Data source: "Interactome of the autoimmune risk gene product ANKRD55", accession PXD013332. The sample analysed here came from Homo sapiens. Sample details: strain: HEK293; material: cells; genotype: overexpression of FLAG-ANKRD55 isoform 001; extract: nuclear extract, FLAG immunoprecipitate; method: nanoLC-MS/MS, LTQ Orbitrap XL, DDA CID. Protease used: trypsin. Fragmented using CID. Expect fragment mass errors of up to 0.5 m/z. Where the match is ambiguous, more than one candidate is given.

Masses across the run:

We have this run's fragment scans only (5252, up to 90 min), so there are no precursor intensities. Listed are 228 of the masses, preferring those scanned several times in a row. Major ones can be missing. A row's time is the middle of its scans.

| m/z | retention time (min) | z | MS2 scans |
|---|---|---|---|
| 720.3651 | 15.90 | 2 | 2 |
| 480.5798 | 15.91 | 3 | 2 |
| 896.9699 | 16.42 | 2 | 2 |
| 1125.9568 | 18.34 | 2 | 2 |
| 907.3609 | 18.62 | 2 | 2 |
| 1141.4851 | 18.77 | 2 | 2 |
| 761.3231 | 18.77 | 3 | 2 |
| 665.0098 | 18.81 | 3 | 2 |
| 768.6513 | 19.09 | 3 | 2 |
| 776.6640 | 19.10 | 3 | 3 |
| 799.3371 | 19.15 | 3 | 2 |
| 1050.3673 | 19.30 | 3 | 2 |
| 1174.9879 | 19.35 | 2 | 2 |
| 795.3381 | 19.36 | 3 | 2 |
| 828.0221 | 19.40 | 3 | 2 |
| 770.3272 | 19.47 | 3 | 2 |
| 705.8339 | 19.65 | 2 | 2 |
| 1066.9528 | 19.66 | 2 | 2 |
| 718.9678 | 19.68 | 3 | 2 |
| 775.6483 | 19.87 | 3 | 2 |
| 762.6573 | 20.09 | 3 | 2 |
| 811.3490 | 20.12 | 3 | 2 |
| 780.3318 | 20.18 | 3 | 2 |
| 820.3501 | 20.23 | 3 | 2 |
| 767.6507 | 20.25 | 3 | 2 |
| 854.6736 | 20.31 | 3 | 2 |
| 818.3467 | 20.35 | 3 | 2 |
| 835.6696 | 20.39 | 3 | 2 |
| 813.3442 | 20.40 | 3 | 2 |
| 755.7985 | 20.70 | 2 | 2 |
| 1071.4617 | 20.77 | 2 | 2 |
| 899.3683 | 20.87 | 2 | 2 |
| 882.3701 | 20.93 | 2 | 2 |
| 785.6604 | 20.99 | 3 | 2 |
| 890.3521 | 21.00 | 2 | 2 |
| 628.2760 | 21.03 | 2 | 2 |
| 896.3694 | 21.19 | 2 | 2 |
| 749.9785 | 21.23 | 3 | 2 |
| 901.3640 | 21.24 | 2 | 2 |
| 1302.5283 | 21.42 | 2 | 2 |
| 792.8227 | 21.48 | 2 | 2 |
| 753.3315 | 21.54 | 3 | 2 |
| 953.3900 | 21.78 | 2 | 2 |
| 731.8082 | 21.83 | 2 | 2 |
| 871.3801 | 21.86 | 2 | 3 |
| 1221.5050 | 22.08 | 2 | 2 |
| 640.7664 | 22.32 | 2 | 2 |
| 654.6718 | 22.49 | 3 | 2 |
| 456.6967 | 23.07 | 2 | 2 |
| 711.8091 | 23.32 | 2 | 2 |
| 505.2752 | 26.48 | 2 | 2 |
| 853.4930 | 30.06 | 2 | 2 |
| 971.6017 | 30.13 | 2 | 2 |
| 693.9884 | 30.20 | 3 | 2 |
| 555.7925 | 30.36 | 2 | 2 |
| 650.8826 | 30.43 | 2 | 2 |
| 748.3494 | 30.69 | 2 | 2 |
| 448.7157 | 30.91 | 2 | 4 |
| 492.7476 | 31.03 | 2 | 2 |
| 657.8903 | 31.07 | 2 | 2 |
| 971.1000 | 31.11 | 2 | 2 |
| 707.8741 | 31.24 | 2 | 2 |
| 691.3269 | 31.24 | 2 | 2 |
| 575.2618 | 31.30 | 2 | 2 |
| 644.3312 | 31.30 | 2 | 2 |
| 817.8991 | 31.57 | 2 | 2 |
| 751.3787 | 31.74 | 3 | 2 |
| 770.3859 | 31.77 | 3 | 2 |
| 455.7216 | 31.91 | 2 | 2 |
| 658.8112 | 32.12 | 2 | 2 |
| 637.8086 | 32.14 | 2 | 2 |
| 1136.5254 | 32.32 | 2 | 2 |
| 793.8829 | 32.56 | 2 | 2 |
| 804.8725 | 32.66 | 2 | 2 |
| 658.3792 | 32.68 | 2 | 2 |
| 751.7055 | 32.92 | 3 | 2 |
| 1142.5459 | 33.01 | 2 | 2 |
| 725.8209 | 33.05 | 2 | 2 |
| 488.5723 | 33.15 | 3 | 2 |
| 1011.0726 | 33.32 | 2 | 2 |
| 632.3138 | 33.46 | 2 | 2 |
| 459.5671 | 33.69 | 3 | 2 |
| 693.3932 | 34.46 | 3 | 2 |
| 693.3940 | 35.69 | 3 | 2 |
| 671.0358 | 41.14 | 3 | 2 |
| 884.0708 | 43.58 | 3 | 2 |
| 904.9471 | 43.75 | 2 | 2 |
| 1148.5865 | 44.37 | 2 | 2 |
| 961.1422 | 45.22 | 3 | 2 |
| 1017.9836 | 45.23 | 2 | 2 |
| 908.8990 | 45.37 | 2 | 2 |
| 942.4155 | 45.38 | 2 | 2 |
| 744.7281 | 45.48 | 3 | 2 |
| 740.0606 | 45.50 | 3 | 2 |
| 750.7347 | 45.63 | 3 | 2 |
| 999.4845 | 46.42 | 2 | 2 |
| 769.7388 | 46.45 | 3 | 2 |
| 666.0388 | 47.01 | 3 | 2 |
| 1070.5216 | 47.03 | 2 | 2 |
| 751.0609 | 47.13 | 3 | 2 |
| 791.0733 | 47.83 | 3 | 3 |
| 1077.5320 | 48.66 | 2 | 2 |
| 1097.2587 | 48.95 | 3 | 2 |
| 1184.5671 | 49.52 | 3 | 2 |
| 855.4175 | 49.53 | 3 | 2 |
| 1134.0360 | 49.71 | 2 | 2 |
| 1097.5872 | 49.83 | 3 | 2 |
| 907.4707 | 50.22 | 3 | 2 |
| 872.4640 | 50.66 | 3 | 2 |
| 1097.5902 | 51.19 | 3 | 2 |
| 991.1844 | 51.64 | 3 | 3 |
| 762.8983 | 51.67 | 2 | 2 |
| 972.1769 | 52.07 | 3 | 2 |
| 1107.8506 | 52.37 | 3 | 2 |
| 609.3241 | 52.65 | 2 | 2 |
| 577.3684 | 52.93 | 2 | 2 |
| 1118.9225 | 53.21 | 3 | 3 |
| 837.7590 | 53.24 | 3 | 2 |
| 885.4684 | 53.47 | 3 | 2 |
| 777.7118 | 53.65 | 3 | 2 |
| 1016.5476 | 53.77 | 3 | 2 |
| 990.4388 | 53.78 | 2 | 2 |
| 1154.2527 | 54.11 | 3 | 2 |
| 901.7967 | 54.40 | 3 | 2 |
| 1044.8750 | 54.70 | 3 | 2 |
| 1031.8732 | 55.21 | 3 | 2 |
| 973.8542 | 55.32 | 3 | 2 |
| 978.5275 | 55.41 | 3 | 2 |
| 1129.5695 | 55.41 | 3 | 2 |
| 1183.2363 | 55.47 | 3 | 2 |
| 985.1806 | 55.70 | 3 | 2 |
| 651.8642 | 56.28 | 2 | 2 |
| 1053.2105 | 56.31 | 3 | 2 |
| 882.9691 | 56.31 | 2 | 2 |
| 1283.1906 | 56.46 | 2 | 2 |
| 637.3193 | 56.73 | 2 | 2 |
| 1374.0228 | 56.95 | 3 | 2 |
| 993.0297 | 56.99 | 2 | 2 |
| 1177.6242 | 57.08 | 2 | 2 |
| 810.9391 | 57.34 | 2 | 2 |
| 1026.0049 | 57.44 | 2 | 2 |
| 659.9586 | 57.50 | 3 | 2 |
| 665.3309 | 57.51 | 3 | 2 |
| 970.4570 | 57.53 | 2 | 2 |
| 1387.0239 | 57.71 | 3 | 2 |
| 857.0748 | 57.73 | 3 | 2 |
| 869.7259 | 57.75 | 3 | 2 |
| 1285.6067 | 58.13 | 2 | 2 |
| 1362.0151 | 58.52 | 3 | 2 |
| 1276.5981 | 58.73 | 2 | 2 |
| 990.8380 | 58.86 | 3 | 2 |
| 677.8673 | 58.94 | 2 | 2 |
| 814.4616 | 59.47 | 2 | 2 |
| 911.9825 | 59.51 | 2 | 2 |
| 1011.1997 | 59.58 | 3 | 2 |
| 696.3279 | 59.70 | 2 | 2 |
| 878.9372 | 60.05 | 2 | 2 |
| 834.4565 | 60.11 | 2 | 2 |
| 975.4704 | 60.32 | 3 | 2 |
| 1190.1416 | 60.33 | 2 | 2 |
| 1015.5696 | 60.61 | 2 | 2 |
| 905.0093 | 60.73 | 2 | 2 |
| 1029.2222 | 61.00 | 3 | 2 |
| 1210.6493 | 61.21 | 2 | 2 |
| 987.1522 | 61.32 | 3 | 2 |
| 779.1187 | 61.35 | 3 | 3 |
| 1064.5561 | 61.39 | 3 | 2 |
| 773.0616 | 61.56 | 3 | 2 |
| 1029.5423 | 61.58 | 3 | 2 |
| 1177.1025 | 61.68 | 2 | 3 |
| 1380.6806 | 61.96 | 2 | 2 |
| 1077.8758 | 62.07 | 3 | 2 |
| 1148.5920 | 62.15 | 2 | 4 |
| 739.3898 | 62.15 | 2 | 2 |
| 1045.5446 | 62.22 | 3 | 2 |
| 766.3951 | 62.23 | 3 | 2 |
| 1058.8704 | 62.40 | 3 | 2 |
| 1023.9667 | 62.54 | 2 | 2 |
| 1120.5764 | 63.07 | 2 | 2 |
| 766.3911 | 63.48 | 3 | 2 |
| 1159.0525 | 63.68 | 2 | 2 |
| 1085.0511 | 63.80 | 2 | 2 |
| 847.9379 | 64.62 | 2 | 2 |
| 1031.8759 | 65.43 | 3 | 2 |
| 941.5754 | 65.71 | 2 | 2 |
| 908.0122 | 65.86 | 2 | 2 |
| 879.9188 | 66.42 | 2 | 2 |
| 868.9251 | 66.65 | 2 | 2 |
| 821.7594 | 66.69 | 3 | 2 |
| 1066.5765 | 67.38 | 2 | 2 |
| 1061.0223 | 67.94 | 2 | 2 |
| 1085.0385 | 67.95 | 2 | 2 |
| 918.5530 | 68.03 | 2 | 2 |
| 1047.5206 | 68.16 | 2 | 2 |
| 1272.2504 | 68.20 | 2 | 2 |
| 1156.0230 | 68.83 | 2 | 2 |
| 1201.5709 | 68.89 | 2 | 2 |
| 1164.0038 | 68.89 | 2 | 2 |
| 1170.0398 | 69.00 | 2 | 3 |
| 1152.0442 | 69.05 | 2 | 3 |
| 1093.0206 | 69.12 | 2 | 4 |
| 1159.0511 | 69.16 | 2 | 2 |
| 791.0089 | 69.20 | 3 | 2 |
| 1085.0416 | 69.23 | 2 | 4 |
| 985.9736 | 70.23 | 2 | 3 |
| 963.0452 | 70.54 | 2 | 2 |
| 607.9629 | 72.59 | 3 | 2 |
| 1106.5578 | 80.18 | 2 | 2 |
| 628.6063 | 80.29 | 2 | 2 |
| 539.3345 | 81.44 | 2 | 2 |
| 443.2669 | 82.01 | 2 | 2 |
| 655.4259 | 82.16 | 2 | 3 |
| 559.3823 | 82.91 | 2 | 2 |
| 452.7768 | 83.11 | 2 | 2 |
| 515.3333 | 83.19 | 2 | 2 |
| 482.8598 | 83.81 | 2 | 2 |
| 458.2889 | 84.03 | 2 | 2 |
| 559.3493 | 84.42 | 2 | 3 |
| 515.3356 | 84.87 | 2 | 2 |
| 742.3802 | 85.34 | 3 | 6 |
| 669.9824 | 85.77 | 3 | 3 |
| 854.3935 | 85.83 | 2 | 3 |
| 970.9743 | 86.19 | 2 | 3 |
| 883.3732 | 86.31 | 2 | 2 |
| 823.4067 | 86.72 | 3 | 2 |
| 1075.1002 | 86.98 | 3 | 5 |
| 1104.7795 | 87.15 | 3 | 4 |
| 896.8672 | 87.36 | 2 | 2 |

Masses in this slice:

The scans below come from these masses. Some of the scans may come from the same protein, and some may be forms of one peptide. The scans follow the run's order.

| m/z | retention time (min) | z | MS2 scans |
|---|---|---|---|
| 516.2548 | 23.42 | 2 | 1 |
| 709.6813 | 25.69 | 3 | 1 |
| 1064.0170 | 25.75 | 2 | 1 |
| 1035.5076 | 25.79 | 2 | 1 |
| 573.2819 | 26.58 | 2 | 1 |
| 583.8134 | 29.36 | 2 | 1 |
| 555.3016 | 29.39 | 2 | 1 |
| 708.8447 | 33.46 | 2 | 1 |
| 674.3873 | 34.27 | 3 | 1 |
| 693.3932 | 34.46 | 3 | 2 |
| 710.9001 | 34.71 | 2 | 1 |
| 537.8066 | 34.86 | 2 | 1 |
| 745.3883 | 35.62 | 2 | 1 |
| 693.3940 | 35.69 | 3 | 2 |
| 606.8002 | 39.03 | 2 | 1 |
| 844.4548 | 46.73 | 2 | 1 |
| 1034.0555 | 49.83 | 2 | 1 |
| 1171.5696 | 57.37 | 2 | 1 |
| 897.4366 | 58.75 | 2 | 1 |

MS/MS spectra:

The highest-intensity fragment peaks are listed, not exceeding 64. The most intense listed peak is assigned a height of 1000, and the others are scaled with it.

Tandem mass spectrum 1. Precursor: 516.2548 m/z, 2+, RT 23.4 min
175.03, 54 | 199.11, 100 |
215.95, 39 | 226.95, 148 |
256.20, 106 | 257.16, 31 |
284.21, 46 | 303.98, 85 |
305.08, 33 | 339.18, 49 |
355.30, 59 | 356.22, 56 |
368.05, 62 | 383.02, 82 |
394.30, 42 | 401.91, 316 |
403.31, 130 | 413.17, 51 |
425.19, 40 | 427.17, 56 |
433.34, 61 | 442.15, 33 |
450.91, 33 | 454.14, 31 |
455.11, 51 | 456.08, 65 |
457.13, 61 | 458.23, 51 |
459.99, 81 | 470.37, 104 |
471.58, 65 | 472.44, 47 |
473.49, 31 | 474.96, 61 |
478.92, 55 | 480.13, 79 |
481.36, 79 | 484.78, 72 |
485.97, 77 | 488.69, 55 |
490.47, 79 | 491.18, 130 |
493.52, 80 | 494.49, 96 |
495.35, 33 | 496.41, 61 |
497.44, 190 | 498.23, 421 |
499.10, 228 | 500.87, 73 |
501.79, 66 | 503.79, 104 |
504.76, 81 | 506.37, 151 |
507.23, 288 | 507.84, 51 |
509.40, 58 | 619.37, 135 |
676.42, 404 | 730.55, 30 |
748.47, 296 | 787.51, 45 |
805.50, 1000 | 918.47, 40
Likeliest peptide: LLEGEE(cam)ER [doubtful, 35%]; or LLEGE(cam)EER [doubtful, 30%]; or LLEGEEE(cam)R [doubtful, 5%]; or other [doubtful, 30%]
From: Lamin-B1 (LMNB1, P20700) (or a close relative), if the peptide is right
Peak identities, assuming the first:
805.50: y6
676.42: y5
507.23: precursor-18^2
619.37: y4
403.31: y6^2
199.11: a2
303.98: y2
459.99: y7^2
490.47: y3
787.51: y6-18
918.47: y7

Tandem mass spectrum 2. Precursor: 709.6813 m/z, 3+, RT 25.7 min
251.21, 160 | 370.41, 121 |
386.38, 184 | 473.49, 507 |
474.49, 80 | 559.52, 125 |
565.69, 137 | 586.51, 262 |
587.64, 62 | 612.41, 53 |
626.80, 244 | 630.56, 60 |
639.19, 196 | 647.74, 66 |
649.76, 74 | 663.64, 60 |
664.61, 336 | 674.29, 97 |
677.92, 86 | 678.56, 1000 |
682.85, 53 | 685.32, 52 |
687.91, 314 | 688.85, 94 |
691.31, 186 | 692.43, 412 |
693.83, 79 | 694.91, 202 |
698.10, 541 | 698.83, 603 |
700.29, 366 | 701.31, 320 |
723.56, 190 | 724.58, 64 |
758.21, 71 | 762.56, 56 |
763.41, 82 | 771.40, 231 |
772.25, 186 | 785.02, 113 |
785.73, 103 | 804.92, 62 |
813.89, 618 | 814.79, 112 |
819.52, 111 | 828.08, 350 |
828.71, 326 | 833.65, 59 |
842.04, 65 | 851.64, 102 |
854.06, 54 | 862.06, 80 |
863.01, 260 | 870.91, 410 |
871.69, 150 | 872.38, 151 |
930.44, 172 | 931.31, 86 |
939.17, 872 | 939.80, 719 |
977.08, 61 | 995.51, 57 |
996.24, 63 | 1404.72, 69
Likeliest peptide: HLH(cam)NPSSGQNFQHLSPNR [leaning, 65%]; or other [doubtful, 35%]
From: Ankyrin repeat domain-containing protein 55 (ANKRD55, Q3KP44), if the peptide is right
Peak identities:
939.17: y16^2
473.49: y4
828.08: b14^2
586.51: y5
771.40: b13^2
639.19: b11^2
723.56: y6
386.38: y3
251.21: b2
565.69: b10^2
559.52: b4
785.02: y14^2
851.64: y7
474.49: y4 M+1
649.76: y11^2
1404.72: b12
842.04: y15^2
724.58: y6 M+1
587.64: y5 M+1
977.08: b17^2
995.51: y17^2
762.56: b13-18^2

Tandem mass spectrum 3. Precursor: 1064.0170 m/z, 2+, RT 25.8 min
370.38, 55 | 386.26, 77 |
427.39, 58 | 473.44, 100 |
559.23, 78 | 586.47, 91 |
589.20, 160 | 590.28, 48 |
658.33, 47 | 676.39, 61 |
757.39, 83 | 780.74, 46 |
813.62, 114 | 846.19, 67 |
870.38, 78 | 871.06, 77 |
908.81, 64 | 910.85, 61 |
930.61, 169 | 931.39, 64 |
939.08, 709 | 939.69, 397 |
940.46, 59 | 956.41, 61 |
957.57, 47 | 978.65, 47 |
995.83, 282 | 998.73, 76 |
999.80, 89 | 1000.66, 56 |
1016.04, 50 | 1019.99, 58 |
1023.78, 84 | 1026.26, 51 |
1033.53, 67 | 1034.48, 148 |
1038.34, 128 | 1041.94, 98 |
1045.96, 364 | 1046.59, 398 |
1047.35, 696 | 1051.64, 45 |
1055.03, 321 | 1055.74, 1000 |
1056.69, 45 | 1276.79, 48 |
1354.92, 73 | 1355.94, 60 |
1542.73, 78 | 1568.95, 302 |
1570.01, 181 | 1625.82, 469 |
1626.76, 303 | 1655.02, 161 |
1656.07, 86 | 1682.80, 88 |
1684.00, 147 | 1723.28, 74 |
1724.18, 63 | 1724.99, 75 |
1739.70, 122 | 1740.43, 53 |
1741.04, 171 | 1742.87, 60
Likeliest peptide: HLHNPSSGQNFQH(cam)LSPNR [leaning, 75%]; or other [doubtful, 25%]
From: Ankyrin repeat domain-containing protein 55 (ANKRD55, Q3KP44), if the peptide is right
Peak identities:
939.08: y16^2
1625.82: y14
1055.03: precursor-18^2
1626.76: y14 M+1
995.83: y17^2
1655.02: b14
1739.70: y15
813.62: b8-17 or y14^2
473.44: y4
586.47: y5
1656.07: b14 M+1
386.26: y3
1724.99: b15-17
1354.92: y11
908.81: y7
1355.94: y11 M+1
370.38: b3-18
780.74: y6

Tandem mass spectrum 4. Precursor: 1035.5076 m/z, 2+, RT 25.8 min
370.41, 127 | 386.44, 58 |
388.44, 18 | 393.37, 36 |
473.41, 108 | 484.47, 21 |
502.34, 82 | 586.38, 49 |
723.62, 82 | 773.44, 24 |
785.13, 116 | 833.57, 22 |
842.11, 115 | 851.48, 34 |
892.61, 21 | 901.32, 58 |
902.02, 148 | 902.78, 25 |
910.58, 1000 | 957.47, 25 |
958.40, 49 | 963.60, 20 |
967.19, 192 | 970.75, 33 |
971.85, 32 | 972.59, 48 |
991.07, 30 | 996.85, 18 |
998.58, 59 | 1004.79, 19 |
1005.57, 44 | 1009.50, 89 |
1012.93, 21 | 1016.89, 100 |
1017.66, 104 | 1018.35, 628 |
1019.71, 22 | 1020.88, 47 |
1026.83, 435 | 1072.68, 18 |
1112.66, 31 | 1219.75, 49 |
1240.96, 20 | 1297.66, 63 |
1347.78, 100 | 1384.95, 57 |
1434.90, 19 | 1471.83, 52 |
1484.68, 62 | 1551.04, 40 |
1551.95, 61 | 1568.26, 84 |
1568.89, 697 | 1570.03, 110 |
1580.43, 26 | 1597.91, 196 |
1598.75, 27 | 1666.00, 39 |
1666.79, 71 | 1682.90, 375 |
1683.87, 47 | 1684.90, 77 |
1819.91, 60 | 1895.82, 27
Likeliest peptide: HLHNPSSGQNFQHLSPNR [confident, 99%]
From: Ankyrin repeat domain-containing protein 55 (ANKRD55, Q3KP44)
Peak identities:
910.58: y16^2
1568.89: y14
1026.83: precursor-18^2
1682.90: y15
1597.91: b14
967.19: y17^2
370.41: b3-18
785.13: y14^2
842.11: y15^2
1570.03: y14 M+1
473.41: y4
1347.78: b12
723.62: y6
502.34: b4
1684.90: b15
1666.79: b15-18
1297.66: y11
1484.68: b13
1551.95: y14-17
1819.91: y16
998.58: y8
386.44: y3
1384.95: y12
1471.83: y13
958.40: b9
1219.75: b11
586.38: y5
1683.87: y15 M+1
1551.04: y14-18
1666.00: y15-17
851.48: y7
1112.66: y9
1895.82: b17
1598.75: b14 M+1
773.44: b7
833.57: y7-18
484.47: b4-18
1072.68: b10
388.44: b3

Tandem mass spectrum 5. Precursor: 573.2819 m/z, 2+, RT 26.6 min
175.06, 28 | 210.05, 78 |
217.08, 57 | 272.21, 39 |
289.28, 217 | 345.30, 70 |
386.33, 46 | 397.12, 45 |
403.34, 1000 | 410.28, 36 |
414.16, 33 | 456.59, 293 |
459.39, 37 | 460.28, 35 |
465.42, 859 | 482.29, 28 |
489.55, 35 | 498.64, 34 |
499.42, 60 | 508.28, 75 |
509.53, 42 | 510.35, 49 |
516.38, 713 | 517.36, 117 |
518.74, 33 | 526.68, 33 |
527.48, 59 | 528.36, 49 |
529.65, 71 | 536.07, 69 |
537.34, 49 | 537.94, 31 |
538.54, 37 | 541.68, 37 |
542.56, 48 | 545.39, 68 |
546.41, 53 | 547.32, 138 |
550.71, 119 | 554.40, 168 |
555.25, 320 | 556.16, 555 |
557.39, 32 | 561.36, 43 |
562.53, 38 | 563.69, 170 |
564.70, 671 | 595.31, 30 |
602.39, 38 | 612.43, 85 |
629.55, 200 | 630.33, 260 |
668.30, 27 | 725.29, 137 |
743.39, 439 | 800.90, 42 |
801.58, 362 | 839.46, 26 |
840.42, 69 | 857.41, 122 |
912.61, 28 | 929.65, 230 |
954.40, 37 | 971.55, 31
Likeliest peptide: SEQD(cam)LLNNR [leaning, 75%]; or other [doubtful, 25%]
From: Ankyrin repeat domain-containing protein 55 (ANKRD55, Q3KP44), if the peptide is right
Peak identities:
403.34: y3
465.42: y7^2
516.38: y4
564.70: precursor-18^2
743.39: b6
801.58: y6
456.59: y7-18^2
630.33: b5
929.65: y7
289.28: y2
629.55: y5
857.41: b7
517.36: b4
612.43: b5-18 or y5-17
345.30: b3
840.42: b7-17
386.33: y3-17
602.39: a5
971.55: b8
912.61: y7-17
839.46: b7-18

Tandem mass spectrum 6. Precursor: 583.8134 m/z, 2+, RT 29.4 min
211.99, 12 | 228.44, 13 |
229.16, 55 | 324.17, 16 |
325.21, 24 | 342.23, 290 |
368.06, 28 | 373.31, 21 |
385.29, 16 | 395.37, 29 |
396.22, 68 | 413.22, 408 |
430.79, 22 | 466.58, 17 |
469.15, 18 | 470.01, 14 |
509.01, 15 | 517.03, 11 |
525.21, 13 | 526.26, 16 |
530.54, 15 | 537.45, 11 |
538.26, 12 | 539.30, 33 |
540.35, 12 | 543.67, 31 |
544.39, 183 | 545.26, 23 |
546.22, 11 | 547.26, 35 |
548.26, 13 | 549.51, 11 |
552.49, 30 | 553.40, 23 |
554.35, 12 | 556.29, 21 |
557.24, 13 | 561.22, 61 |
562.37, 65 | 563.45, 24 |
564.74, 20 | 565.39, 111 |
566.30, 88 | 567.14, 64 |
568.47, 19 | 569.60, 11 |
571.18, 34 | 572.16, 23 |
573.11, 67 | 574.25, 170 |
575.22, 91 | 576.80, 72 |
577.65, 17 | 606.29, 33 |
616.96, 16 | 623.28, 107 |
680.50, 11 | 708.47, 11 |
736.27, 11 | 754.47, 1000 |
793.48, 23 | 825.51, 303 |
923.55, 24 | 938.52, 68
Likeliest peptide: NNLAPLPD(cam)QK [doubtful, 35%]; or other [leaning, 65%]
From: Ankyrin repeat domain-containing protein 55 (ANKRD55, Q3KP44), if the peptide is right
Peak identities:
754.47: y6
413.22: b4
825.51: y7
342.23: b3
544.39: y4
623.28: b6
938.52: y8
396.22: b4-17
229.16: b2
606.29: b6-17
395.37: b4-18
325.21: b3-17
545.26: y4 M+1

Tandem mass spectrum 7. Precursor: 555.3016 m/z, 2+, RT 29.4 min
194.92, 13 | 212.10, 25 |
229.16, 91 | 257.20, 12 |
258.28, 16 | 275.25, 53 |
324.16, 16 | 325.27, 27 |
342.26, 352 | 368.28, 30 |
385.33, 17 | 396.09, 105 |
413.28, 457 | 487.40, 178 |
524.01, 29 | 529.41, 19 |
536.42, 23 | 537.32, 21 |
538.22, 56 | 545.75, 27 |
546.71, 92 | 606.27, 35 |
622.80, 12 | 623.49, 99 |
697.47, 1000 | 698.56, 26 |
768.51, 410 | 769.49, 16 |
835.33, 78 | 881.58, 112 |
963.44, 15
Likeliest peptide: NNLAPLPDQK [confident, 99%]
From: Ankyrin repeat domain-containing protein 55 (ANKRD55, Q3KP44)
Peak identities:
697.47: y6
413.28: b4
768.51: y7
342.26: b3
487.40: y4
881.58: y8
623.49: b6
546.71: precursor-18^2
229.16: b2
275.25: y2
606.27: b6-17
325.27: b3-17
698.56: y6 M+1
212.10: b2-17
769.49: y7 M+1
257.20: y2-18

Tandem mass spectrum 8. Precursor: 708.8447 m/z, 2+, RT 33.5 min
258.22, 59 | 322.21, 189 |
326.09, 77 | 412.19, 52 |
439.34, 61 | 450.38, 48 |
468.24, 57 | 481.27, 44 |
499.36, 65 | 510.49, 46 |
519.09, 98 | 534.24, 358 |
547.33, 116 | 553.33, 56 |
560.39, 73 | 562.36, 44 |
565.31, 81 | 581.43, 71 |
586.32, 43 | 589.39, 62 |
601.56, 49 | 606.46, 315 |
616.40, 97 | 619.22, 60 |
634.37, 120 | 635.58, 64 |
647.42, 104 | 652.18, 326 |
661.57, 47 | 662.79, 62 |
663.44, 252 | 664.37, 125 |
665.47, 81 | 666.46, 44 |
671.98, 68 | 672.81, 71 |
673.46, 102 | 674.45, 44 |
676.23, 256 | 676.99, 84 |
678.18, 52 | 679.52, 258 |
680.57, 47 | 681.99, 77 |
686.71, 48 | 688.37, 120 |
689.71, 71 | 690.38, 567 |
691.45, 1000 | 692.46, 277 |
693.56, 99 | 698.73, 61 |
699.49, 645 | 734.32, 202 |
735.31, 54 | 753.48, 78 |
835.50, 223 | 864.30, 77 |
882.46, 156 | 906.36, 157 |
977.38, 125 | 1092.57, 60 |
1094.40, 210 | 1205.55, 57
Likeliest peptide: no peptide assigned

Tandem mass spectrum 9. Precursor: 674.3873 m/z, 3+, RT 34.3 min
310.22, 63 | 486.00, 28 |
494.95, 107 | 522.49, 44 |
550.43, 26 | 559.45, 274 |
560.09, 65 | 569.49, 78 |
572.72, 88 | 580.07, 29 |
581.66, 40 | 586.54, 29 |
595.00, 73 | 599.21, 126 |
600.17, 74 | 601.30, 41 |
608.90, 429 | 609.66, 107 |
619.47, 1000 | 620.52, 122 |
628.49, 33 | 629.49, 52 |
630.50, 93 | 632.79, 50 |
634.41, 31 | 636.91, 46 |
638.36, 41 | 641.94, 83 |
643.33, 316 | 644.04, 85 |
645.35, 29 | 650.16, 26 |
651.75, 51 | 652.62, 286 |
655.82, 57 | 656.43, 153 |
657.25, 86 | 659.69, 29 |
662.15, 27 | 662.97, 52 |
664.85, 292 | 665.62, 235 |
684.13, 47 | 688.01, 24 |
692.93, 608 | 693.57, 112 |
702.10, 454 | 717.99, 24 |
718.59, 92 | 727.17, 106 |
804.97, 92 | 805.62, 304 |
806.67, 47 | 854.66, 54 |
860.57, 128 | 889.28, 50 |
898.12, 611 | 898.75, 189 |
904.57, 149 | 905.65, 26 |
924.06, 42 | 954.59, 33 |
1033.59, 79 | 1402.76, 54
Likeliest peptide: LLSVRPGHQEVSVPPHLR [confident, 99%]
From: Ankyrin repeat domain-containing protein 55 (ANKRD55, Q3KP44)
Peak identities:
619.47: y5
898.12: y16^2
692.93: b13-18^2
702.10: b13^2
608.90: b11^2
643.33: b12-18^2
805.62: y7
652.62: b12^2
559.45: b10^2
904.57: y8
860.57: b8
599.21: y16^3
620.52: y5 M+1
494.95: b9^2
727.17: y13^2
804.97: y14^2
718.59: y6
1033.59: y9
569.49: b5
854.66: y15^2
1402.76: b13
806.67: y7 M+1
522.49: y4
924.06: b17^2
581.66: y10^2
954.59: y17^2
486.00: b9-18^2
650.16: y11^2
550.43: b10-18^2
905.65: y8 M+1

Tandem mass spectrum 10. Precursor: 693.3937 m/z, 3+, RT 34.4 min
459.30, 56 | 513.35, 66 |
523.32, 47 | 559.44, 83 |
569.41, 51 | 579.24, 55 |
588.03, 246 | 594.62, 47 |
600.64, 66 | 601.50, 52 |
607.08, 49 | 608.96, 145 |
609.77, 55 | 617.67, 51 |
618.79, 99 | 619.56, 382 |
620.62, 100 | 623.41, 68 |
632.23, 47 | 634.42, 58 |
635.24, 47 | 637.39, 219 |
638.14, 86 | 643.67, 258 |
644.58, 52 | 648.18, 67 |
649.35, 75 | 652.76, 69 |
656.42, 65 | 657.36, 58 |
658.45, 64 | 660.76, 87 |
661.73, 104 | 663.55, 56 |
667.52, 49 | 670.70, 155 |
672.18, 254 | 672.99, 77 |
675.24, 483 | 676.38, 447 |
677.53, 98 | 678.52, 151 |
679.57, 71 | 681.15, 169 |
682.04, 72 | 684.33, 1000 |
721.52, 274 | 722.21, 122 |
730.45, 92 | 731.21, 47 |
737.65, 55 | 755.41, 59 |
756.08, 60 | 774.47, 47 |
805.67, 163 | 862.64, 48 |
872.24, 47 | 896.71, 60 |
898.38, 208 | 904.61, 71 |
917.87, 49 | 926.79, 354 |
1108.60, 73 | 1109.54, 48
Relative to scan 9, this peptide measures about 57.02 Da heavier. The peaks in common include scan 9's b5, y5, y7 and y8. Moved by the same mass, divided by the ion's charge: that scan's b9^2 to 523.32, b10^2 to 588.03, b11^2 to 637.39, b12^2 to 681.15, b13^2 to 730.45.
Likeliest peptide: LLSVRPGH(cam)QEVSVPPHLR [tentative, 60%]; or LLSVRPGHQE(cam)VSVPPHLR [doubtful, 10%]; or other [doubtful, 30%]
From: Ankyrin repeat domain-containing protein 55 (ANKRD55, Q3KP44), if the peptide is right
Peak identities, assuming the first:
619.56: y5
926.79: y16^2
721.52: b13-18^2
588.03: b10^2
637.39: b11^2
681.15: b12^2
805.67: y7
678.52: y11^2
620.62: y5 M+1
730.45: b13^2
904.61: y8
755.41: y13^2
569.41: b5
523.32: b9^2

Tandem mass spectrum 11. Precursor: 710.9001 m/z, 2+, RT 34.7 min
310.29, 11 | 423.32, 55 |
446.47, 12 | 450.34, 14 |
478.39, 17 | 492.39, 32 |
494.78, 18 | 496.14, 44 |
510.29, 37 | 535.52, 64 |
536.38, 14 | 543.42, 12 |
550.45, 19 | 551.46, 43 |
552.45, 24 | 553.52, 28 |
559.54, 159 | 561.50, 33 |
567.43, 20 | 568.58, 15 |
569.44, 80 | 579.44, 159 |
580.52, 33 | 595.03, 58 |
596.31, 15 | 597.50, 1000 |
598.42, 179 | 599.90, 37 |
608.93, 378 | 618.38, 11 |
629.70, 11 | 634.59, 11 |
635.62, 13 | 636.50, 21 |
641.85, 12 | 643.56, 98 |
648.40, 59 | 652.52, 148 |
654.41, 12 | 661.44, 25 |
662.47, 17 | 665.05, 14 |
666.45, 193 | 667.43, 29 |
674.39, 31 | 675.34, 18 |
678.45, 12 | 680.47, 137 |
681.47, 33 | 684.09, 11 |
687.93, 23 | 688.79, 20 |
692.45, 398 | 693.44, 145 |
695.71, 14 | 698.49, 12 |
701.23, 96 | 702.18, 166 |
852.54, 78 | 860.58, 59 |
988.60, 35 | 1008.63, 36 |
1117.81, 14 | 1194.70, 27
Compared with scan 9, the neutral mass is about 600.35 Da lighter. The peaks in common include scan 9's b5, b8, b10^2, b11^2 and b12^2.
Likeliest peptide: LLSVRPGHQEVSV [confident, 99%]
From: Ankyrin repeat domain-containing protein 55 (ANKRD55, Q3KP44)
Peak identities:
608.93: b11^2
666.45: b6
702.18: precursor-18^2
559.54: b10^2
652.52: b12^2
680.47: y6-18
643.56: b12-18^2
569.44: b5
852.54: y8
648.40: b6-18
860.58: b8
551.46: b5-18
1008.63: y9
988.60: b9
561.50: y5
667.43: b6 M+1
1194.70: y11

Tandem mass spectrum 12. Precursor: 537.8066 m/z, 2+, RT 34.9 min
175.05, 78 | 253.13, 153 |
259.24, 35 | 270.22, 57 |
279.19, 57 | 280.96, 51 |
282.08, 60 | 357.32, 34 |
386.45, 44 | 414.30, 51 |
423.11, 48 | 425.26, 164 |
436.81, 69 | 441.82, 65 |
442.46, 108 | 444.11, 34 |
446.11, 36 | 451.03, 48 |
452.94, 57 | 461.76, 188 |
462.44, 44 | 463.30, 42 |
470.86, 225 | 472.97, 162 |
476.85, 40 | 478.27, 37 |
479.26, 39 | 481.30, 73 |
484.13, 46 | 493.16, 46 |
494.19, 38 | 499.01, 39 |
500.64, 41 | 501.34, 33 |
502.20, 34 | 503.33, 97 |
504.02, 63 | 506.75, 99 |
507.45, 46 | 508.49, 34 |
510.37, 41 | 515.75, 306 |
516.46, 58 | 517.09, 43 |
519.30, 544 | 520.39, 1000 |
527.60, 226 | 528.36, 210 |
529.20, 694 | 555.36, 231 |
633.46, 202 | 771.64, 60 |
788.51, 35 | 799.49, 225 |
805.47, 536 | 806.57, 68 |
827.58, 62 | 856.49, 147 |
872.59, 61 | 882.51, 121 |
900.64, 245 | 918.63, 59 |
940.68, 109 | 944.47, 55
Likeliest peptide: IRD(cam)LPFTR [fairly confident, 90%]
From: Ankyrin repeat domain-containing protein 55 (ANKRD55, Q3KP44)
Peak identities:
520.39: y4
529.20: precursor-18^2
805.47: y6
900.64: b7
555.36: b4
799.49: b6
633.46: y5
425.26: b3-17
253.13: b2-17
882.51: b7-18
503.33: y4-17
481.30: y7^2
806.57: y6 M+1
872.59: a7
270.22: b2
414.30: a3
788.51: y6-17
259.24: y2-17

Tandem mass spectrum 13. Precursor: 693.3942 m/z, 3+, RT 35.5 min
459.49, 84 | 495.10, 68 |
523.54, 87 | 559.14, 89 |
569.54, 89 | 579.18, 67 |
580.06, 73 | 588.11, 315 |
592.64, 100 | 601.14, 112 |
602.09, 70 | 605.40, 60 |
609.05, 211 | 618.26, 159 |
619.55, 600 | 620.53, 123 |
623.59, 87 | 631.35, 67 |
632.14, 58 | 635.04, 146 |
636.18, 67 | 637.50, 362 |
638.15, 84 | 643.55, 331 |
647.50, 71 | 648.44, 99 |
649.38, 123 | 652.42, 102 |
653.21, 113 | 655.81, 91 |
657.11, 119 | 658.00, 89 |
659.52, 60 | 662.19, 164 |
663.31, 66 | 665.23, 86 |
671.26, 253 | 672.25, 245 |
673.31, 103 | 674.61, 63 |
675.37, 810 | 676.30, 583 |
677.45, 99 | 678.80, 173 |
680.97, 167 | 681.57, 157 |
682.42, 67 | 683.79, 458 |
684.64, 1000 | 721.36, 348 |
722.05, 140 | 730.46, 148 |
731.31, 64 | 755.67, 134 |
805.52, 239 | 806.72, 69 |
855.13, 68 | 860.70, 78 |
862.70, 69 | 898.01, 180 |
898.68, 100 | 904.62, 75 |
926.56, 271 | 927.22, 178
Likeliest peptide: LLSVRPGH(cam)QEVSVPPHLR [doubtful, 35%]; or LLSVRPGHQE(cam)VSVPPHLR [doubtful, 35%]; or other [doubtful, 30%]
From: Ankyrin repeat domain-containing protein 55 (ANKRD55, Q3KP44), if the peptide is right
Peak identities, assuming the first:
619.55: y5
637.50: b11^2
721.36: b13-18^2
588.11: b10^2
926.56: y16^2
805.52: y7
680.97: b12^2
730.46: b13^2
755.67: y13^2
620.53: y5 M+1
649.38: b6-17
648.44: b6-18
523.54: b9^2
459.49: b8^2
904.62: y8

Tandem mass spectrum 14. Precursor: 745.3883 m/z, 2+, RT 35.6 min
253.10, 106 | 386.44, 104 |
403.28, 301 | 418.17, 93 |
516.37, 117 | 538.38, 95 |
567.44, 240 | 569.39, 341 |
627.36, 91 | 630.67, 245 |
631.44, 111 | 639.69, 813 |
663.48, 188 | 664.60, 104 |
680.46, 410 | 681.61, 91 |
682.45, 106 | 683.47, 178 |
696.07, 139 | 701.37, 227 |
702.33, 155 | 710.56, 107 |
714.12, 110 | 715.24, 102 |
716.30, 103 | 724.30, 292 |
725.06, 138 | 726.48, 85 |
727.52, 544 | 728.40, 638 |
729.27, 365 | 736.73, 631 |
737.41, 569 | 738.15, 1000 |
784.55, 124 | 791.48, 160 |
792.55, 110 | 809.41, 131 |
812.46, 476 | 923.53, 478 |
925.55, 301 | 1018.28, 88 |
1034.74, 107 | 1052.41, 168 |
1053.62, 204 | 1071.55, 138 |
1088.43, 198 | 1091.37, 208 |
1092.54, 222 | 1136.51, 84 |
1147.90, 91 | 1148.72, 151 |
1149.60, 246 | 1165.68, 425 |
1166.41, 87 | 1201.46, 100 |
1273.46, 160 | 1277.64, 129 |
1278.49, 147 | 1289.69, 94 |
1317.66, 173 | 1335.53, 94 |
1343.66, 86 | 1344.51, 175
Likeliest peptide: VLEGNE(cam)QFINAAK [tentative, 50%]; or VLE(cam)GNEQFINAAK [doubtful, 25%]; or other [doubtful, 25%]
From: Trypsin (P00761, Sus scrofa) (or a close relative), a common contaminant, if the peptide is right
Peak identities, assuming the first:
639.69: y11^2
736.73: precursor-18^2
403.28: y4
1091.37: y9
663.48: y6
791.48: y7
1148.72: y10
696.07: y12^2
809.41: b7-18
1277.64: y11
516.37: y5
664.60: y6 M+1
1201.46: b10
1343.66: b12

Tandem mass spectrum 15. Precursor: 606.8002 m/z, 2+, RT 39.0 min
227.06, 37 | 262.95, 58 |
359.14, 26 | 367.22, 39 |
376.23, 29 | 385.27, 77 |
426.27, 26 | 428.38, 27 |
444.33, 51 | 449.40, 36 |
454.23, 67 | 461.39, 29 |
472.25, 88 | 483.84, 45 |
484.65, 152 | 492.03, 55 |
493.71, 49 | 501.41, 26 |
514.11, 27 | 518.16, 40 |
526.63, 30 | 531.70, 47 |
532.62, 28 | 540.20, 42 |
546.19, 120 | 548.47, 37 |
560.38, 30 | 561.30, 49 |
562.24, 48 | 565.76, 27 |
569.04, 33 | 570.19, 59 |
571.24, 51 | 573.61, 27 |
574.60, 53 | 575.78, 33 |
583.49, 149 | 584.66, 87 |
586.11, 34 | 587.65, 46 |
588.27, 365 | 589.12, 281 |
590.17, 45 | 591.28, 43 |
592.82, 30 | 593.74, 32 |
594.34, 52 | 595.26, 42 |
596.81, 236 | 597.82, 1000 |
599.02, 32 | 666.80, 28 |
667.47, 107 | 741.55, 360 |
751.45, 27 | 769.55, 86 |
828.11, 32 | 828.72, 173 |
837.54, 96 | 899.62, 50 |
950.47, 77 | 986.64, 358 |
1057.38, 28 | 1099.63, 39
Likeliest peptide: no confident match

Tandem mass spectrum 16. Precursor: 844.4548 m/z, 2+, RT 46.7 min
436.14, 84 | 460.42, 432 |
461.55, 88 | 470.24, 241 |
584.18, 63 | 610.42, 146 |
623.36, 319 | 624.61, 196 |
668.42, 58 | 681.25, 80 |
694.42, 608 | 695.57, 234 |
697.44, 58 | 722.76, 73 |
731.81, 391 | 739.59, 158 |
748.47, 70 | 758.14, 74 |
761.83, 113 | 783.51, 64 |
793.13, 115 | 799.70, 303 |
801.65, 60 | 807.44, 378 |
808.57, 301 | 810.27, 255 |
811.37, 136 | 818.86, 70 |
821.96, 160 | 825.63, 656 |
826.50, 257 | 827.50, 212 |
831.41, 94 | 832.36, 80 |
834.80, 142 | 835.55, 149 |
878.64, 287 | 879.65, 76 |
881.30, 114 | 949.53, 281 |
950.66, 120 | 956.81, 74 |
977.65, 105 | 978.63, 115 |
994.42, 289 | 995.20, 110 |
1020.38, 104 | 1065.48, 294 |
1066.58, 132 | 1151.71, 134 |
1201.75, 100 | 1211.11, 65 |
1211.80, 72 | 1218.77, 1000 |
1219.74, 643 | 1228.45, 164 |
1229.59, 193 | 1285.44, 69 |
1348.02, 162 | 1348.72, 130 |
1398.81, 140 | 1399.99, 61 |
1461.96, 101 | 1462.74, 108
Likeliest peptide: IINEPTAAAIAYGLDR [confident, 99%]
From: Heat shock 70 kDa protein 1A (HSPA1A, P0DMV8) (or a close relative)
Peak identities:
1218.77: y12
1219.74: y12 M+1
694.42: y6
460.42: y4
731.81: y14^2
807.44: y7
623.36: y5
1065.48: b11
994.42: b10
878.64: y8
949.53: y9
810.27: b8
470.24: b4
695.57: y6 M+1
739.59: b7
835.55: precursor-18^2
1398.81: b14
811.37: b8 M+1
1066.58: b11 M+1
950.66: y9 M+1
881.30: b9
977.65: b10-17
1020.38: y10
1461.96: y14
461.55: y4 M+1
879.65: y8 M+1
1211.80: b12-17
1399.99: b14 M+1
668.42: b6

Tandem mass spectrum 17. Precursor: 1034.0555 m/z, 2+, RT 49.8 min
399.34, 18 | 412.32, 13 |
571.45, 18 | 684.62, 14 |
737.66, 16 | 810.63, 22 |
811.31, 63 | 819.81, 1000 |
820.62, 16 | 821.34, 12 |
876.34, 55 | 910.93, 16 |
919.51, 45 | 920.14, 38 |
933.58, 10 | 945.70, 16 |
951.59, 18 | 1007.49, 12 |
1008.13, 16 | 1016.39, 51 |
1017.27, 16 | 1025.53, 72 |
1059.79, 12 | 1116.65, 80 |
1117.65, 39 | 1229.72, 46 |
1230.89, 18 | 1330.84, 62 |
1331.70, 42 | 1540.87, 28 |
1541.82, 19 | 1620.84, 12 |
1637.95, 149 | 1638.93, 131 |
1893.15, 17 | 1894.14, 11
Likeliest peptide: TQSLPPITLGNNFLTASHR [confident, 99%]
From: Ankyrin repeat domain-containing protein 55 (ANKRD55, Q3KP44)
Peak identities:
819.81: y15^2
1637.95: y15
1638.93: y15 M+1
1116.65: y10
1330.84: y12
876.34: y16^2
1229.72: y11
919.51: y17^2
1331.70: y12 M+1
1117.65: y10 M+1
1540.87: y14
1541.82: y14 M+1
399.34: y3
571.45: y5
1230.89: y11 M+1
951.59: b9
1893.15: b18
412.32: b4-18
1894.14: b18 M+1
933.58: b9-18

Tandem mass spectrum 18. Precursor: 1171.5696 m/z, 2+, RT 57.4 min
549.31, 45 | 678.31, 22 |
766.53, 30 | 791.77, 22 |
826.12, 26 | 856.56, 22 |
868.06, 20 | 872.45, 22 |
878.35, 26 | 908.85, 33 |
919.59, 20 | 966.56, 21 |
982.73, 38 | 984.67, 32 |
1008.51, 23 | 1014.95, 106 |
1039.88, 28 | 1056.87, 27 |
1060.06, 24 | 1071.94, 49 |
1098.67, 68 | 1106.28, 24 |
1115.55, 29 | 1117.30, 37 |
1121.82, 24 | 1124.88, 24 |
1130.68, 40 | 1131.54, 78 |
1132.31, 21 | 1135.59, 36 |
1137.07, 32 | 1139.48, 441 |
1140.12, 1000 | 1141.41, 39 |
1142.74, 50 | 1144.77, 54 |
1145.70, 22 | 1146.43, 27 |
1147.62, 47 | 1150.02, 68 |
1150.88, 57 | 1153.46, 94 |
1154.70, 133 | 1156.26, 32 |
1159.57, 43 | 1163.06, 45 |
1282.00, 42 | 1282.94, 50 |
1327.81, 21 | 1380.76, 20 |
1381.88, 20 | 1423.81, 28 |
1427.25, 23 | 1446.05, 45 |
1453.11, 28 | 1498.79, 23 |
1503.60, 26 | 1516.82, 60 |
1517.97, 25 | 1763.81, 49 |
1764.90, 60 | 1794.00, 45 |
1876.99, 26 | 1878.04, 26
Likeliest peptide: SINPDEAVAYGAAVQAAILM(ox)GDK with a sodium ion in place of a proton (+21.982 Da) (unlocalised) [fairly confident, 90%]
From: Heat shock 70 kDa protein 1A (HSPA1A, P0DMV8) (or a close relative)
Peak identities:
1139.48: b11
1014.95: y20^2
1764.90: b18 M+1
1763.81: b18
1794.00: y18
549.31: b5
1115.55: y11-17
1423.81: y14
1878.04: b19 M+1
1876.99: b19
678.31: b6
919.59: b9
1380.76: b14
1381.88: b14 M+1

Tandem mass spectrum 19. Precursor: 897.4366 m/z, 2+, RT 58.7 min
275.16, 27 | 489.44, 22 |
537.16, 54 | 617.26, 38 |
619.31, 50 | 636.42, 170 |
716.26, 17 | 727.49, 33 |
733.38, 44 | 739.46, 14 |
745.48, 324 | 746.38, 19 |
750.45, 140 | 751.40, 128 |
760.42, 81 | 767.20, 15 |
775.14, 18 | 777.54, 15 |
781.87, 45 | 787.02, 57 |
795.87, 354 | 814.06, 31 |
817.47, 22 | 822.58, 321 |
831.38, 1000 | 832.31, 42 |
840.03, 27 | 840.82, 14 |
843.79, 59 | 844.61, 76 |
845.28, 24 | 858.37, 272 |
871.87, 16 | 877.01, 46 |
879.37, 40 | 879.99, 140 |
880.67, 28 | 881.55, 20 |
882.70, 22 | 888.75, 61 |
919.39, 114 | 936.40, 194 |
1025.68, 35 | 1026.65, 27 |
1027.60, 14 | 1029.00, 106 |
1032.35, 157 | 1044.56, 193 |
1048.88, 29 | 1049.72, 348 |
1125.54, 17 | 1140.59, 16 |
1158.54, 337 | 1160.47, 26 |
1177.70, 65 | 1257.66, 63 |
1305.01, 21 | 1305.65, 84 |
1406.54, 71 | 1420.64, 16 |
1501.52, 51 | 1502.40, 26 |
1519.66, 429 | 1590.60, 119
Likeliest peptide: VC(cam)NYVNWIQQTIAAN [confident, 99%]
From: Trypsin (P00761, Sus scrofa), a common contaminant
Peak identities:
1519.66: b12
1049.72: b8
1158.54: y10
745.48: y7
858.37: y8
936.40: b7
1044.56: y9
636.42: b5
1032.35: b8-17
750.45: b6
1590.60: b13
919.39: b7-17
1305.65: b10
1406.54: b11
1177.70: b9
1257.66: y11
537.16: b4
619.31: b5-17
733.38: b6-17
617.26: y6
727.49: y7-18
275.16: y3
1160.47: b9-17
489.44: y5
746.38: y7 M+1
1140.59: y10-18

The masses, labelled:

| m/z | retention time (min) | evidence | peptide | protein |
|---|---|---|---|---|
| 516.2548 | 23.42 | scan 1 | LLEGEE(cam)ER (only a guess) | LMNB1 (or a close relative), if the peptide is right |
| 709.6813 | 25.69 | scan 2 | HLH(cam)NPSSGQNFQHLSPNR (uncertain) | ANKRD55, if the peptide is right |
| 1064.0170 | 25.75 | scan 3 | HLHNPSSGQNFQH(cam)LSPNR (uncertain) | ANKRD55, if the peptide is right |
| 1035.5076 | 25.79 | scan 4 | HLHNPSSGQNFQHLSPNR | ANKRD55 |
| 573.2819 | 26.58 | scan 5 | SEQD(cam)LLNNR (uncertain) | ANKRD55, if the peptide is right |
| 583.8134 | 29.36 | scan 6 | NNLAPLPD(cam)QK (only a guess) | ANKRD55, if the peptide is right |
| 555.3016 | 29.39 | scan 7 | NNLAPLPDQK | ANKRD55 |
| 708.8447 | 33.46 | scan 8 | not assigned | - |
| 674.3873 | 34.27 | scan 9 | LLSVRPGHQEVSVPPHLR | ANKRD55 |
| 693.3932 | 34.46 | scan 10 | LLSVRPGH(cam)QEVSVPPHLR (uncertain) | ANKRD55, if the peptide is right |
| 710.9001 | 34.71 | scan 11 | LLSVRPGHQEVSV | ANKRD55 |
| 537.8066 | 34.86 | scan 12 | IRD(cam)LPFTR | ANKRD55 |
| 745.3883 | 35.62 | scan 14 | VLEGNE(cam)QFINAAK (only a guess) | Trypsin (P00761) of Sus scrofa (or a close relative), a contaminant, if the peptide is right |
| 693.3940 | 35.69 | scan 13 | LLSVRPGH(cam)QEVSVPPHLR (only a guess) | ANKRD55, if the peptide is right |
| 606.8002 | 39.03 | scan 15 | not assigned | - |
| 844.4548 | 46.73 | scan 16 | IINEPTAAAIAYGLDR | HSPA1A (or a close relative) |
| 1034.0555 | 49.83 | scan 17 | TQSLPPITLGNNFLTASHR | ANKRD55 |
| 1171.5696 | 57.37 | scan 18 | SINPDEAVAYGAAVQAAILM(ox)GDK and a sodium ion in place of a proton (+21.982 Da), position not fixed by the fragments | HSPA1A (or a close relative) |
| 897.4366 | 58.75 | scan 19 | VC(cam)NYVNWIQQTIAAN | Trypsin (P00761) of Sus scrofa, a contaminant |

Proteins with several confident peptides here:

- Scans 4, 7, 9, 11, 12 and 17: 6 peptides of Ankyrin repeat domain-containing protein 55 (ANKRD55, Q3KP44). These scans cover residues 434-452, 519-554 and 557-574 of its 614 residues. Scans 2, 3, 5, 6, 10 and 13 may belong here too.
- Scans 16 and 18: 2 peptides of Heat shock 70 kDa protein 1A (HSPA1A, P0DMV8). These scans cover residues 172-187 and 362-384 of its 641 residues. Each could also come from a close relative.